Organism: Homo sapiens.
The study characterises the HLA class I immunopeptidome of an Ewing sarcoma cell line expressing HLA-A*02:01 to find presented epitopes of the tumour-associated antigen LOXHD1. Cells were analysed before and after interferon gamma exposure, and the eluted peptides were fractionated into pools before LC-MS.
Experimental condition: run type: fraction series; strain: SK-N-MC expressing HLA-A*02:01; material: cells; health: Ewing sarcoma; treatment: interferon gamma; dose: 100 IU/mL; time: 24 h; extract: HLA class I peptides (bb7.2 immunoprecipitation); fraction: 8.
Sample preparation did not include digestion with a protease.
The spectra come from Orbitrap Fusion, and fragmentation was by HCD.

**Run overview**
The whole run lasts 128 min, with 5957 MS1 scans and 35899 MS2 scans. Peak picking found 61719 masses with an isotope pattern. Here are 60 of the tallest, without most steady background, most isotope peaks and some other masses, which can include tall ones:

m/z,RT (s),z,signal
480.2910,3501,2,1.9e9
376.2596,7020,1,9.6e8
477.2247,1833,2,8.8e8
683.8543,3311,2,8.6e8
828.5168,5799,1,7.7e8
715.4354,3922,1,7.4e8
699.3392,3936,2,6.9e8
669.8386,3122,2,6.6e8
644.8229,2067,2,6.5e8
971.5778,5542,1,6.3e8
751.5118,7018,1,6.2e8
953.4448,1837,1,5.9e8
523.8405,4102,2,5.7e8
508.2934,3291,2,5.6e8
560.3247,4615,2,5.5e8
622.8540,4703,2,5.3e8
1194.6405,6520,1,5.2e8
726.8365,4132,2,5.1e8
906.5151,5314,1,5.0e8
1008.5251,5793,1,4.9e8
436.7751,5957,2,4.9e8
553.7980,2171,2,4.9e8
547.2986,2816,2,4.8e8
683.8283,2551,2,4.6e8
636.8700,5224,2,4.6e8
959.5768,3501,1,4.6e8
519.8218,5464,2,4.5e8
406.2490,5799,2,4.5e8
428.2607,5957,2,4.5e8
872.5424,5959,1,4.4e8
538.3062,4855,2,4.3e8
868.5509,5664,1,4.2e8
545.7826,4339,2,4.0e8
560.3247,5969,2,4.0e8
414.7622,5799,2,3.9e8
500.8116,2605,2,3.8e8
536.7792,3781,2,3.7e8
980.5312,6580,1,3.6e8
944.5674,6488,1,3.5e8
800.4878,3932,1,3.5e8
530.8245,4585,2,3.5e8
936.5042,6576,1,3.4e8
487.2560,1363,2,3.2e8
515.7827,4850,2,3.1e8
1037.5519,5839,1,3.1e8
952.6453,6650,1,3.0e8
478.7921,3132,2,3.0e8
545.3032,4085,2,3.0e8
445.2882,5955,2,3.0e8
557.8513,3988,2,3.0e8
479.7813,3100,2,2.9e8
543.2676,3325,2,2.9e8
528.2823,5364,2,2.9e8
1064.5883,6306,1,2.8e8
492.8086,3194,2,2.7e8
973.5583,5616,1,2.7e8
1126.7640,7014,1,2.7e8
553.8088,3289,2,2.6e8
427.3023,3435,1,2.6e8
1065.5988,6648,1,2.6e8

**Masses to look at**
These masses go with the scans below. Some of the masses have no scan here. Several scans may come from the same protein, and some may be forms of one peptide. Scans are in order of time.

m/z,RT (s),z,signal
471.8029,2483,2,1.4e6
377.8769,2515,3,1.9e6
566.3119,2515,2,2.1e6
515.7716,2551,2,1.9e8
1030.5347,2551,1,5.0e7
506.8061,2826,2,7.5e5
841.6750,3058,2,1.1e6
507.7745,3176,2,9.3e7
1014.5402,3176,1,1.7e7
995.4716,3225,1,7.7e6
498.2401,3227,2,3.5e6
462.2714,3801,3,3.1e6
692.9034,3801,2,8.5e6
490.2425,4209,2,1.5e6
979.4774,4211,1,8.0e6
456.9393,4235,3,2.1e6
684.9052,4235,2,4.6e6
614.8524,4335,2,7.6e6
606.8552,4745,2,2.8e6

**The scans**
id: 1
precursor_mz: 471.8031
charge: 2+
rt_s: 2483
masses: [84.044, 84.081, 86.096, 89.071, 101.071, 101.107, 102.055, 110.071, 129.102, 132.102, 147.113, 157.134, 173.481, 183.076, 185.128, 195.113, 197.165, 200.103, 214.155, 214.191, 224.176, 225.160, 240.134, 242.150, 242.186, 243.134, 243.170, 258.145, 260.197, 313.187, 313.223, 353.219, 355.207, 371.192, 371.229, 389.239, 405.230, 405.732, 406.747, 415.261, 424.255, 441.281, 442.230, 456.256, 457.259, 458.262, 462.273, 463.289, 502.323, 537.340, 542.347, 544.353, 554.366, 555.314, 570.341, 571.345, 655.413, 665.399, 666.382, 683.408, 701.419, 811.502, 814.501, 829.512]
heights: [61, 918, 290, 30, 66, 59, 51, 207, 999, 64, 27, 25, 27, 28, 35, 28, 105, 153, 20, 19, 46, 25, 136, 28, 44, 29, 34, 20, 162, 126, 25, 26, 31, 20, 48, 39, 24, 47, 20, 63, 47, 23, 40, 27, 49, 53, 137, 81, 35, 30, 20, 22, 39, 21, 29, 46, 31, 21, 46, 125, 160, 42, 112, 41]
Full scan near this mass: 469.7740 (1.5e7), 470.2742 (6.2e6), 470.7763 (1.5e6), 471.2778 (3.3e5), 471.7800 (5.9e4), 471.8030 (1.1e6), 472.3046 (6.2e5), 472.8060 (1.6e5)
Peak identities:
132.102: y1+
260.197: y2+
389.239: y3+
502.323: y4+
701.419: y6+
814.501: y7+
242.186: b2+
313.223: b3+
441.281: b4+
554.366: b5+
683.408: b6+
811.502: b7+
243.170: y2-NH3+
371.229: y3-H2O+
224.176: b2-H2O+
225.160: b2-NH3+
424.255: b4-NH3+
537.340: b5-NH3+
665.399: b6-H2O+
666.382: b6-NH3+
101.107: a1+
214.191: a2+
655.413: a6+
463.289: precursor-NH3++
313.187: int(LAQ)
371.192: int(QLE)
442.230: int(AQLE)
84.044: immonium E-H2O
84.081: immonium K-NH3
86.096: immonium L/I
101.071: immonium Q
102.055: immonium E
Best match: KLAQLEKL (prob. 99%)
Protein: Guanylate-binding protein 1 (GBP1, P32455) (or a close relative)

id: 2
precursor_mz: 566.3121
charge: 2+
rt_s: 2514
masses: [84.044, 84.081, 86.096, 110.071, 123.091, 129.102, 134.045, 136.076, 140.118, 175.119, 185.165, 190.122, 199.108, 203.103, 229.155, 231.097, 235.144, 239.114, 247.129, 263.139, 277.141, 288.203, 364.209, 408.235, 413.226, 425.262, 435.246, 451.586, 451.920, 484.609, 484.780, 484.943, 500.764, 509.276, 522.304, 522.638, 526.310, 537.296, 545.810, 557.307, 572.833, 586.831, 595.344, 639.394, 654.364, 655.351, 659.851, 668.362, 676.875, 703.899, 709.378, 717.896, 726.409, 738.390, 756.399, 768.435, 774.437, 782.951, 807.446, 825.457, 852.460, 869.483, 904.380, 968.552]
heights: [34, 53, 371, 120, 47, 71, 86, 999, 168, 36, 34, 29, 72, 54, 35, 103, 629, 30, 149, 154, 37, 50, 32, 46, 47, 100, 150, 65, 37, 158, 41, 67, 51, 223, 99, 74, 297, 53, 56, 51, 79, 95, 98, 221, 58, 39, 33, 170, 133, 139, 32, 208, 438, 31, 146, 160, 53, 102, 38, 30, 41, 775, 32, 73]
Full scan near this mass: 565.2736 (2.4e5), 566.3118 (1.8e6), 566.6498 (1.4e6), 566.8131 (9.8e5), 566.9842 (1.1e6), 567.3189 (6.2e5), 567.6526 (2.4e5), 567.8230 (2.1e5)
Peak identities:
288.203: y2+
425.262: y3+
526.310: y4+
639.394: y5+
768.435: y6+
869.483: y7+
435.246: y7++
968.552: y8+
484.780: y8++
263.139: b2+
500.764: b8++
408.235: y3-NH3+
852.460: y7-NH3+
235.144: a2+
557.307: precursor-H2O++
203.103: int(TE-CO)
231.097: int(TE)
239.114: int(TH)
84.044: immonium E-H2O
86.096: immonium L/I
110.071: immonium H
136.076: immonium Y
Best match: YVTELTHRI (prob. 99%)
Protein: Guanylate-binding protein 1 (GBP1, P32455) (or a close relative)

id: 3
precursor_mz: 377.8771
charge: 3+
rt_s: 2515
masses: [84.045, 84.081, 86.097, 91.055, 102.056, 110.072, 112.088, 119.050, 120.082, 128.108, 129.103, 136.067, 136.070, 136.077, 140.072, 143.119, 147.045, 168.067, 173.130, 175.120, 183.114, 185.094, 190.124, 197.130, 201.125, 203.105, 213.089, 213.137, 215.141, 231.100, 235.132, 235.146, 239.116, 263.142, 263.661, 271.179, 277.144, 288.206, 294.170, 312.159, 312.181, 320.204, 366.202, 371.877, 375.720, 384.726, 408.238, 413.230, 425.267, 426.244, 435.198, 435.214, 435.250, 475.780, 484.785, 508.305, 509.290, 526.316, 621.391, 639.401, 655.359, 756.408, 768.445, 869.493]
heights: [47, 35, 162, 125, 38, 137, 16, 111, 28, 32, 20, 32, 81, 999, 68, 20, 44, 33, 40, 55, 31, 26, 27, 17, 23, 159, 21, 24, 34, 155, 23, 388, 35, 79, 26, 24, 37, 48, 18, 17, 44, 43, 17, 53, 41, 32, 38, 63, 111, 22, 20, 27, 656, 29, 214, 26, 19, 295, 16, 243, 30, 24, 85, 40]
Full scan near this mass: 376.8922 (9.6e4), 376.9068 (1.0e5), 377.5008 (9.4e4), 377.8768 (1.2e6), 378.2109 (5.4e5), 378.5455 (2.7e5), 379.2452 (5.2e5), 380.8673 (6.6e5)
The same neutral mass as scan 2, at another charge and at about the same time. Recurring here: scan 2's y2+, y3+, y4+, y5+, y6+, y7+, y7++ and y8++.
Peak identities:
288.206: y2+
425.267: y3+
213.137: y3++
526.316: y4+
263.661: y4++
639.401: y5+
320.204: y5++
768.445: y6+
384.726: y6++
869.493: y7+
435.250: y7++
484.785: y8++
263.142: b2+
271.179: y2-NH3+
408.238: y3-NH3+
508.305: y4-H2O+
509.290: y4-NH3+
621.391: y5-H2O+
375.720: y6-H2O++
426.244: y7-H2O++
475.780: y8-H2O++
235.146: a2+
371.877: precursor-H2O+++
173.130: int(VT-CO)
183.114: int(VT-H2O)
197.130: int(LT-H2O)
201.125: int(VT)
203.105: int(TE-CO)
213.089: int(TE-H2O)
215.141: int(LT)
231.100: int(TE)
239.116: int(TH)
294.170: int(HR)
84.045: immonium E-H2O
86.097: immonium L/I
102.056: immonium E
110.072: immonium H
112.088: immonium R-NH3
136.077: immonium Y
Best match: YVTELTHRI (prob. 99%)
Protein: Guanylate-binding protein 1 (GBP1, P32455) (or a close relative)

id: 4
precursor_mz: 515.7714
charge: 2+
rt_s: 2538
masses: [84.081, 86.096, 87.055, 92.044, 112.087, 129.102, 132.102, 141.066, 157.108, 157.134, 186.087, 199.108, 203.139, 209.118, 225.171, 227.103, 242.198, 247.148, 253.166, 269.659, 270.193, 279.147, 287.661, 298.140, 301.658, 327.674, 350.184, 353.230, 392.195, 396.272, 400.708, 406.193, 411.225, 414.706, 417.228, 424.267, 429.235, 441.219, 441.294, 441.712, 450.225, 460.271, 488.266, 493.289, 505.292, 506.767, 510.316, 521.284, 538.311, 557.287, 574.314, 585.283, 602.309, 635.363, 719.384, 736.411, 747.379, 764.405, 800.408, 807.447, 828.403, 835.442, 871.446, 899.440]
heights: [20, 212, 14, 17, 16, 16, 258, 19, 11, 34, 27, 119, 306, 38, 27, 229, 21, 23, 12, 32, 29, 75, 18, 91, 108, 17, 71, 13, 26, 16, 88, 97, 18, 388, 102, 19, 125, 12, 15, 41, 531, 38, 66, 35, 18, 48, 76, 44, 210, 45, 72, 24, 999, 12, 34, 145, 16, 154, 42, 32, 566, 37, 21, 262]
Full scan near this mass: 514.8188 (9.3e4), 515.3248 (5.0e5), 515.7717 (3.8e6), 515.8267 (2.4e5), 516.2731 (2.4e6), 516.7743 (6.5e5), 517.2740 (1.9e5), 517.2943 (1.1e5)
Peak identities:
132.102: y1+
203.139: y2+
429.235: y4+
270.193: b2+
417.228: b3+
488.266: b4+
602.309: b5+
301.658: b5++
350.184: b6++
828.403: b7+
414.706: b7++
899.440: b8+
450.225: b8++
411.225: y4-H2O+
253.166: b2-NH3+
353.230: b3-CH4SO+
424.267: b4-CH4SO+
538.311: b5-CH4SO+
585.283: b5-NH3+
635.363: b6-CH4SO+
764.405: b7-CH4SO+
406.193: b7-NH3++
835.442: b8-CH4SO+
441.219: b8-H2O++
441.712: b8-NH3++
242.198: a2+
460.271: a4+
574.314: a5+
800.408: a7+
871.446: a8+
506.767: precursor-H2O++
186.087: int(AN)
199.108: int(PE-CO)
227.103: int(PE)
298.140: int(PEA)
86.096: immonium L/I
87.055: immonium N
112.087: immonium R-NH3
Best match: RLM(ox)ANPEAL (prob. 99%)
Protein: Guanylate-binding protein 1 (GBP1, P32455)

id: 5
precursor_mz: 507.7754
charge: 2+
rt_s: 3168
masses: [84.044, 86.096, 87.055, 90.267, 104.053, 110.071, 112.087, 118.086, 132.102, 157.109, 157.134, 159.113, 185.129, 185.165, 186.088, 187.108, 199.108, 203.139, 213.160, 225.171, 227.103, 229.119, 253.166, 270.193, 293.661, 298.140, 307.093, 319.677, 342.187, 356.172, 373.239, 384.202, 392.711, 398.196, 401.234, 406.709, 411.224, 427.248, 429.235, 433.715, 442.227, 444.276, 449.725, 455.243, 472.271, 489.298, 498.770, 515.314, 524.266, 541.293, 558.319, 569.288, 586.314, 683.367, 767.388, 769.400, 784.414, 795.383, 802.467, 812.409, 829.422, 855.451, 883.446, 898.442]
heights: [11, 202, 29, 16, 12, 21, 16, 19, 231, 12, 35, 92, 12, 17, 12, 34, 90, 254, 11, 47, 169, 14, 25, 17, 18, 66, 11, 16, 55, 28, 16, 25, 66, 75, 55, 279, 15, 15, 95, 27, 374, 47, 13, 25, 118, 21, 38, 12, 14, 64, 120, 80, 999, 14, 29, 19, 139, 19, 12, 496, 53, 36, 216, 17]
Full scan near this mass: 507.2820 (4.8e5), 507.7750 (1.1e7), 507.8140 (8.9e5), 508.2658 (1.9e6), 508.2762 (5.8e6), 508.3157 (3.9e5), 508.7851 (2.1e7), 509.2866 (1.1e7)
Relative to scan 4, the neutral mass is about 15.99 Da lighter. The peaks in common include scan 4's b2+, y1+, y2+ and y4+. Moved by the same mass, divided by the ion's charge: that scan's b3+ to 401.234, b4+ to 472.271, b5+ to 586.314, b5++ to 293.661, b6++ to 342.187.
Peak identities:
132.102: y1+
203.139: y2+
429.235: y4+
270.193: b2+
401.234: b3+
472.271: b4+
586.314: b5+
293.661: b5++
683.367: b6+
342.187: b6++
812.409: b7+
406.709: b7++
883.446: b8+
442.227: b8++
185.129: y2-H2O+
411.224: y4-H2O+
253.166: b2-NH3+
455.243: b4-NH3+
569.288: b5-NH3+
795.383: b7-NH3+
398.196: b7-NH3++
433.715: b8-NH3++
373.239: a3+
444.276: a4+
558.319: a5+
784.414: a7+
855.451: a8+
498.770: precursor-H2O++
186.088: int(AN)
199.108: int(PE-CO)
227.103: int(PE)
298.140: int(PEA)
84.044: immonium E-H2O
86.096: immonium L/I
87.055: immonium N
104.053: immonium M
112.087: immonium R-NH3
Best match: RLMANPEAL (prob. 99%)
Protein: Guanylate-binding protein 1 (GBP1, P32455)

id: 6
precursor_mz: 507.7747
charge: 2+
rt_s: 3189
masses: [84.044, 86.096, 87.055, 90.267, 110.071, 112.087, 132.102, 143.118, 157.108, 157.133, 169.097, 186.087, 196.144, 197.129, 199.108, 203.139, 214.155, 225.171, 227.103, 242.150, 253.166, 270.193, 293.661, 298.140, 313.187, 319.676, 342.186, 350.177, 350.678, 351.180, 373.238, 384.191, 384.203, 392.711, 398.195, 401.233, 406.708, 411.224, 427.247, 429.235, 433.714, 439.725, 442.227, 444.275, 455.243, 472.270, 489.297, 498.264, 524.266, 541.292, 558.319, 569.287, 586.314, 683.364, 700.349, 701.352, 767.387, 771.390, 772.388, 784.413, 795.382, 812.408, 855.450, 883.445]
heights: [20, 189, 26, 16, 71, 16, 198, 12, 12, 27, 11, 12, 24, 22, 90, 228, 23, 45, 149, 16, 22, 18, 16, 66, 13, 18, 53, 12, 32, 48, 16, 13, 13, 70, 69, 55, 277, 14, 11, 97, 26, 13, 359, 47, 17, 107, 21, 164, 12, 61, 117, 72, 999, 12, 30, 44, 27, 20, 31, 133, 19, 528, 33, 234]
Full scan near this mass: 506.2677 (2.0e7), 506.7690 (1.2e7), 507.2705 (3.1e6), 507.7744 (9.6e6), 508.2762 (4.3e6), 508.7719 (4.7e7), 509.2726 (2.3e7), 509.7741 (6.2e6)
Same precursor as scan 5 and at about the same time. Shared peaks include scan 5's b6++, b7+, b7++, b8+, b8++, y1+, y2+ and y4+.
Peak identities:
132.102: y1+
203.139: y2+
429.235: y4+
270.193: b2+
401.233: b3+
472.270: b4+
586.314: b5+
293.661: b5++
683.364: b6+
342.186: b6++
812.408: b7+
406.708: b7++
883.445: b8+
442.227: b8++
411.224: y4-H2O+
253.166: b2-NH3+
384.203: b3-NH3+
455.243: b4-NH3+
569.287: b5-NH3+
795.382: b7-NH3+
398.195: b7-NH3++
433.714: b8-NH3++
373.238: a3+
444.275: a4+
558.319: a5+
784.413: a7+
855.450: a8+
186.087: int(AN)
199.108: int(PE-CO)
227.103: int(PE)
298.140: int(PEA)
84.044: immonium E-H2O
86.096: immonium L/I
87.055: immonium N
112.087: immonium R-NH3
Best match: RLMANPEAL (prob. 99%)
Protein: Guanylate-binding protein 1 (GBP1, P32455)

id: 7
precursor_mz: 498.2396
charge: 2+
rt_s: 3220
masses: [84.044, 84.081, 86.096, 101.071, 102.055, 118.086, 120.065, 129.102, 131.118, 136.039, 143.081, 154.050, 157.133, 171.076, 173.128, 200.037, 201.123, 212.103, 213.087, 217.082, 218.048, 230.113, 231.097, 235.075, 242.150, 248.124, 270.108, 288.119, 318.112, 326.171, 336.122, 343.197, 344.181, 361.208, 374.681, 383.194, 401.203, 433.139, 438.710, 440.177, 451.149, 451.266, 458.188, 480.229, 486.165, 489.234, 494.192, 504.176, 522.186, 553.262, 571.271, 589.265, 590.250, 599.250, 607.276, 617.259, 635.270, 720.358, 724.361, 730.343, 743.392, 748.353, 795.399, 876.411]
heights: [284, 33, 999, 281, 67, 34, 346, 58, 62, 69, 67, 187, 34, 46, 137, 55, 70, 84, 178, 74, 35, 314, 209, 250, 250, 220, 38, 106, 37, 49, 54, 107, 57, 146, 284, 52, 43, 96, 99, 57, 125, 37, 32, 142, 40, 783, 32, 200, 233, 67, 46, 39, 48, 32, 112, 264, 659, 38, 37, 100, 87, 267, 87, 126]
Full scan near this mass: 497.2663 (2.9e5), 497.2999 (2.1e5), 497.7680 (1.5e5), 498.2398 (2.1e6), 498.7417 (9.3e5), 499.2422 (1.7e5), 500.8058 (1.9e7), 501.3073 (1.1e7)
Peak identities:
120.065: y1+
248.124: y2+
361.208: y3+
235.075: b2+
336.122: b3+
451.149: b4+
522.186: b5+
635.270: b6+
748.353: b7+
876.411: b8+
102.055: y1-H2O+
230.113: y2-H2O+
231.097: y2-NH3+
343.197: y3-H2O+
344.181: y3-NH3+
743.392: y7-H2O+
171.076: b2-CH4SO+
318.112: b3-H2O+
433.139: b4-H2O+
458.188: b5-CH4SO+
504.176: b5-H2O+
571.271: b6-CH4SO+
617.259: b6-H2O+
730.343: b7-H2O+
494.192: a5+
607.276: a6+
720.358: a7+
489.234: precursor-H2O++
217.082: int(TD)
242.150: int(LQ)
270.108: int(TDA-H2O)
288.119: int(TDA)
401.203: int(TDAI)
84.044: immonium Q-NH3
86.096: immonium L/I
101.071: immonium Q
Best match: SM(ox)TDAILQT (prob. 99%)
Protein: Guanylate-binding protein 1 (GBP1, P32455)

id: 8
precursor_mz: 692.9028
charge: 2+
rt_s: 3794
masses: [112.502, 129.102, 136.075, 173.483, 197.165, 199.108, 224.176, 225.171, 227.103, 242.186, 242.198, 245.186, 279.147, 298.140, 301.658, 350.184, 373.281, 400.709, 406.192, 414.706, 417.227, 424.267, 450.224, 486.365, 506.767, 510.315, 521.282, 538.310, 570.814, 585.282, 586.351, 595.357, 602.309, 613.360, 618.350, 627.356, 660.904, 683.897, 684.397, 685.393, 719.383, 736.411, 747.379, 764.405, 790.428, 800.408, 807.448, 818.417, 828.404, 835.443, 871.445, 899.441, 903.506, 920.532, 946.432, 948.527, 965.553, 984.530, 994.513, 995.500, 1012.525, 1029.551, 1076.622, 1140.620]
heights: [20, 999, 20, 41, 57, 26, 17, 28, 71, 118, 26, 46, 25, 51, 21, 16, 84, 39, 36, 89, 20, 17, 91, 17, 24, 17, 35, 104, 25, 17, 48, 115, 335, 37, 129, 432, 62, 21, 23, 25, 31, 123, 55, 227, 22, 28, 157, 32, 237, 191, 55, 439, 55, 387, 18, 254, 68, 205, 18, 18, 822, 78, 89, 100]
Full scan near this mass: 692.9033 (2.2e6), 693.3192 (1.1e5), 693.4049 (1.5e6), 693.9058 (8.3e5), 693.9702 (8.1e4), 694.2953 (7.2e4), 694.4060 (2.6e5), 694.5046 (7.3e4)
Relative to scan 4, this peptide measures about 354.26 Da heavier. Shared peaks include that scan's b3+, b5+, b6++, b7+, b7++, b8+ and b8++. Moved by the same mass: scan 4's y1+ to 486.365 (y4+ here).
Peak identities:
245.186: y2+
373.281: y3+
486.365: y4+
417.227: b3+
602.309: b5+
350.184: b6++
828.404: b7+
414.706: b7++
899.441: b8+
450.224: b8++
1012.525: b9+
506.767: b9++
1140.620: b10+
570.814: b10++
627.356: b11++
424.267: b4-CH4SO+
538.310: b5-CH4SO+
585.282: b5-NH3+
764.405: b7-CH4SO+
406.192: b7-NH3++
835.443: b8-CH4SO+
948.527: b9-CH4SO+
994.513: b9-H2O+
995.500: b9-NH3+
1076.622: b10-CH4SO+
618.350: b11-H2O++
242.198: a2+
800.408: a7+
871.445: a8+
984.530: a9+
660.904: precursor-CH4SO++
683.897: precursor-H2O++
199.108: int(PE-CO)
227.103: int(PE)
242.186: int(LK)
298.140: int(PEA)
684.397: precursor-H2O++ iso1
Best match: RLM(ox)ANPEALKIL (prob. 99%)
Protein: Guanylate-binding protein 1 (GBP1, P32455)

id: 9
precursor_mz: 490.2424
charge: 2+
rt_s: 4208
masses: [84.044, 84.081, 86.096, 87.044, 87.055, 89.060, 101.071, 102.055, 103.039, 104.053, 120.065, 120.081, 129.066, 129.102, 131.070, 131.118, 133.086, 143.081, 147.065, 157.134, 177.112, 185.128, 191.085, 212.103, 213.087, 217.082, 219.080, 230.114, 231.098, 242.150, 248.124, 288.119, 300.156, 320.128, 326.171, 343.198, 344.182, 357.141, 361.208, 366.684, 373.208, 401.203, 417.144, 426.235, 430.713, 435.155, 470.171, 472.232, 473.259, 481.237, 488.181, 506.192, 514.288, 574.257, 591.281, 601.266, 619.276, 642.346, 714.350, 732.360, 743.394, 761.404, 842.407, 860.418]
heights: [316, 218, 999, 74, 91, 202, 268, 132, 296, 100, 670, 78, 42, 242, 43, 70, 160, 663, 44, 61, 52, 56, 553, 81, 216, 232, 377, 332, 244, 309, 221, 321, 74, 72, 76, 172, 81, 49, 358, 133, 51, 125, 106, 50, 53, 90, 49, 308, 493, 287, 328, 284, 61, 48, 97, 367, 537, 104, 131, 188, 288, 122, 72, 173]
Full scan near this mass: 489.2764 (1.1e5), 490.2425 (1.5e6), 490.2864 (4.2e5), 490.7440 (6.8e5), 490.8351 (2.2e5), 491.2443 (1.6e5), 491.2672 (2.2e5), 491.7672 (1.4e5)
Compared with scan 7, this peptide measures about 15.99 Da lighter. Recurring here: scan 7's y1+, y2+ and y3+. Moved by the same mass: that scan's b2+ to 219.080, b3+ to 320.128, b4+ to 435.155, b5+ to 506.192, b6+ to 619.276.
Peak identities:
120.065: y1+
248.124: y2+
361.208: y3+
761.404: y7+
219.080: b2+
320.128: b3+
435.155: b4+
506.192: b5+
619.276: b6+
732.360: b7+
860.418: b8+
102.055: y1-H2O+
230.114: y2-H2O+
231.098: y2-NH3+
343.198: y3-H2O+
344.182: y3-NH3+
642.346: y6-H2O+
743.394: y7-H2O+
417.144: b4-H2O+
488.181: b5-H2O+
601.266: b6-H2O+
714.350: b7-H2O+
842.407: b8-H2O+
191.085: a2+
591.281: a6+
481.237: precursor-H2O++
157.134: int(AI-CO)
185.128: int(AI)
217.082: int(TD)
242.150: int(LQ)
288.119: int(TDA)
300.156: int(DAI)
401.203: int(TDAI)
84.044: immonium Q-NH3
86.096: immonium L/I
101.071: immonium Q
104.053: immonium M
Best match: SMTDAILQT (prob. 99%)
Protein: Guanylate-binding protein 1 (GBP1, P32455)

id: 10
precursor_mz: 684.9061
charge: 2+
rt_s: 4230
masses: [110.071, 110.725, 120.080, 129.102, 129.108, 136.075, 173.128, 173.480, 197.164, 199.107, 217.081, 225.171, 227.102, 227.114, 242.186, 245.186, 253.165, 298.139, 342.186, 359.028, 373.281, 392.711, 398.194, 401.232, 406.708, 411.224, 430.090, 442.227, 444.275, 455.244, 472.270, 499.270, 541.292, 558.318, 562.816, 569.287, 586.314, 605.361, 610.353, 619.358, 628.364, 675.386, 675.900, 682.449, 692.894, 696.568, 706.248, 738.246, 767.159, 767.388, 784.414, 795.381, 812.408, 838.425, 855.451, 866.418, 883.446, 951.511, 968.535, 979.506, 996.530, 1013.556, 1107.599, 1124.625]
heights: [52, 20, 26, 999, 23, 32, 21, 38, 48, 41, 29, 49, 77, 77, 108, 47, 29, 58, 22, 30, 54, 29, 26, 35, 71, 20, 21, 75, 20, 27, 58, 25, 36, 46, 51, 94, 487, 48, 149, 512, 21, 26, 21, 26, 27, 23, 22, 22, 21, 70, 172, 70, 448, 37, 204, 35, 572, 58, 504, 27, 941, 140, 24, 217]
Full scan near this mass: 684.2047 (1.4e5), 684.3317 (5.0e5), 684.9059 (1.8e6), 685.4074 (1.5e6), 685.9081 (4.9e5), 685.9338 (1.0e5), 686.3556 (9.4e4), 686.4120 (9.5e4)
Against scan 8, the neutral mass is about 15.99 Da lighter. Recurring here: that scan's y2+ and y3+. Moved by the same mass, divided by the ion's charge: that scan's b3+ to 401.232, b5+ to 586.314, b6++ to 342.186, b7+ to 812.408, b7++ to 406.708.
Peak identities:
245.186: y2+
373.281: y3+
401.232: b3+
472.270: b4+
586.314: b5+
342.186: b6++
812.408: b7+
406.708: b7++
883.446: b8+
442.227: b8++
996.530: b9+
1124.625: b10+
562.816: b10++
619.358: b11++
253.165: b2-NH3+
455.244: b4-NH3+
569.287: b5-NH3+
795.381: b7-NH3+
398.194: b7-NH3++
866.418: b8-NH3+
979.506: b9-NH3+
1107.599: b10-NH3+
610.353: b11-H2O++
444.275: a4+
558.318: a5+
784.414: a7+
855.451: a8+
968.535: a9+
675.900: precursor-H2O++
199.107: int(PE-CO)
227.102: int(PE)
242.186: int(LK)
298.139: int(PEA)
411.224: int(PEAL)
Best match: RLMANPEALKIL (prob. 99%)
Protein: Guanylate-binding protein 1 (GBP1, P32455)

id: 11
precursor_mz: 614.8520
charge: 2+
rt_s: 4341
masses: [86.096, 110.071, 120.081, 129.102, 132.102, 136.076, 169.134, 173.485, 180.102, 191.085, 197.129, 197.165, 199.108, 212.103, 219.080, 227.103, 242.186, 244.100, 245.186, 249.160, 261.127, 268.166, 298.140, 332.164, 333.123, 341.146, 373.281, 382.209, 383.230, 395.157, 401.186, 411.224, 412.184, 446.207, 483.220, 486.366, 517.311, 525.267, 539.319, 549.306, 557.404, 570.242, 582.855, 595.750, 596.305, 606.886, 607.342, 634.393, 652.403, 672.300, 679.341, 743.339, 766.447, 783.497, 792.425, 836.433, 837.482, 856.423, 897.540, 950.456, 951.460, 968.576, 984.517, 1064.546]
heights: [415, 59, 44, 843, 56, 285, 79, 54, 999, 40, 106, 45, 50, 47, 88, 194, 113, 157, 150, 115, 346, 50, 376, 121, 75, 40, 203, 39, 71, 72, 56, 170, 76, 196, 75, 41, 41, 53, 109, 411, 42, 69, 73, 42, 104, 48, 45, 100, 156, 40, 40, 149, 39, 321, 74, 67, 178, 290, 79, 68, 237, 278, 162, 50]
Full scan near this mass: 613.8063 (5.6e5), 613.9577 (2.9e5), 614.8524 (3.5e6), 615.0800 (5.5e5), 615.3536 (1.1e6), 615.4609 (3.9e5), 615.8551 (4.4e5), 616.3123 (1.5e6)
Against scan 8, this peptide measures about 156.10 Da lighter. Recurring here: scan 8's y2+, y3+ and y4+. Shifted by that mass: scan 8's b3+ to 261.127 (b2+ here), b5+ to 446.207 (b4+ here), b7+ to 672.300 (b6+ here), b8+ to 743.339 (b7+ here), b9+ to 856.423 (b8+ here).
Peak identities:
132.102: y1+
245.186: y2+
373.281: y3+
486.366: y4+
557.404: y5+
783.497: y7+
897.540: y8+
968.576: y9+
261.127: b2+
332.164: b3+
446.207: b4+
672.300: b6+
743.339: b7+
856.423: b8+
984.517: b9+
549.306: b10++
197.129: b2-CH4SO+
268.166: b3-CH4SO+
382.209: b4-CH4SO+
679.341: b7-CH4SO+
792.425: b8-CH4SO+
582.855: precursor-CH4SO++
298.140: int(PEA)
333.123: int(M(ox)AN)
341.146: int(NPE)
411.224: int(PEAL)
412.184: int(ANPE)
539.319: int(PEALK)
652.403: int(PEALKI)
86.096: immonium L/I
Best match: LM(ox)ANPEALKIL (prob. 99%)
Protein: Guanylate-binding protein 1 (GBP1, P32455)

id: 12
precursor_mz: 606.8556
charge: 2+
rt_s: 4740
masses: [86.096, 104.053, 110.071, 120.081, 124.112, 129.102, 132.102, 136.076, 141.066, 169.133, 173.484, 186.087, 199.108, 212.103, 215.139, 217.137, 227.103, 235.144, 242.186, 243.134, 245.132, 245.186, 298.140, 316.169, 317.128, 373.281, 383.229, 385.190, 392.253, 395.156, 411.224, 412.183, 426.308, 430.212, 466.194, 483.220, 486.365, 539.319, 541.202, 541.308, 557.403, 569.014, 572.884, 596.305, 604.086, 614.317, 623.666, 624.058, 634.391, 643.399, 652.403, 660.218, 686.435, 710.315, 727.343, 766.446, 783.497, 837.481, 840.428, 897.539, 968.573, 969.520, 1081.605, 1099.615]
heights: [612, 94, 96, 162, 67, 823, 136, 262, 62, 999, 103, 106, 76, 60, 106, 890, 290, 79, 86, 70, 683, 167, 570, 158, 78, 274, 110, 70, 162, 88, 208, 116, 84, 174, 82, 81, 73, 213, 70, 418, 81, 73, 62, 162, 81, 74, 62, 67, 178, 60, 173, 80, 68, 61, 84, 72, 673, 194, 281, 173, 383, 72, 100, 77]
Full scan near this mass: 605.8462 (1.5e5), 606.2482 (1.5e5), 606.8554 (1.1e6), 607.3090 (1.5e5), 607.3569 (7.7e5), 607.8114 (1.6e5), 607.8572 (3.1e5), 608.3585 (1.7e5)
Compared with scan 11, this peptide measures about 15.99 Da lighter. Recurring here: that scan's y1+, y2+, y3+, y4+, y5+, y7+, y8+ and y9+. Moved by the same mass: scan 11's b2+ to 245.132, b3+ to 316.169, b4+ to 430.212, b7+ to 727.343, b8+ to 840.428.
Peak identities:
132.102: y1+
245.186: y2+
373.281: y3+
486.365: y4+
557.403: y5+
783.497: y7+
392.253: y7++
897.539: y8+
968.573: y9+
1099.615: y10+
245.132: b2+
316.169: b3+
430.212: b4+
727.343: b7+
840.428: b8+
1081.605: b10+
541.308: b10++
710.315: b7-NH3+
217.137: a2+
186.087: int(AN)
199.108: int(PE-CO)
212.103: int(NP)
227.103: int(PE)
242.186: int(LK)
298.140: int(PEA)
317.128: int(MAN)
411.224: int(PEAL)
412.183: int(ANPE)
426.308: int(ALKI)
539.319: int(PEALK)
652.403: int(PEALKI)
86.096: immonium L/I
104.053: immonium M
Best match: LMANPEALKIL (prob. 99%)
Protein: Guanylate-binding protein 1 (GBP1, P32455)

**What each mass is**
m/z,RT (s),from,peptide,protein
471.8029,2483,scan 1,KLAQLEKL,GBP1 (or a close relative)
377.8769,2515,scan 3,YVTELTHRI,GBP1 (or a close relative)
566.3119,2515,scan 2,YVTELTHRI,GBP1 (or a close relative)
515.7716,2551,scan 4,RLM(ox)ANPEAL,GBP1
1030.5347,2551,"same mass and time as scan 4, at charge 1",RLM(ox)ANPEAL,GBP1
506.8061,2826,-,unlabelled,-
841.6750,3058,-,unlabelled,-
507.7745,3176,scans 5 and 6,RLMANPEAL,GBP1
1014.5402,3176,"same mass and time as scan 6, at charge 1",RLMANPEAL,GBP1
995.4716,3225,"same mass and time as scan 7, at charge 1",SM(ox)TDAILQT,GBP1
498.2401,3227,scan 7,SM(ox)TDAILQT,GBP1
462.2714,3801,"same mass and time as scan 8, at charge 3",RLM(ox)ANPEALKIL,GBP1
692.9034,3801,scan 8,RLM(ox)ANPEALKIL,GBP1
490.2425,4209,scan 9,SMTDAILQT,GBP1
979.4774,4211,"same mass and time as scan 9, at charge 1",SMTDAILQT,GBP1
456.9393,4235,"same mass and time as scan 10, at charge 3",RLMANPEALKIL,GBP1
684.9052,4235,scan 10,RLMANPEALKIL,GBP1
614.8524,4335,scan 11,LM(ox)ANPEALKIL,GBP1
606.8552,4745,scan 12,LMANPEALKIL,GBP1

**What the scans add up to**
- Scans 1, 2, 3, 4, 5, 6, 7, 8, 9, 10, 11 and 12: 6 peptides of Guanylate-binding protein 1 (GBP1, P32455). These scans cover residues 20-31, 144-152, 246-253 and 470-478 of its 592 residues. 2 of the peptides could also come from a close relative.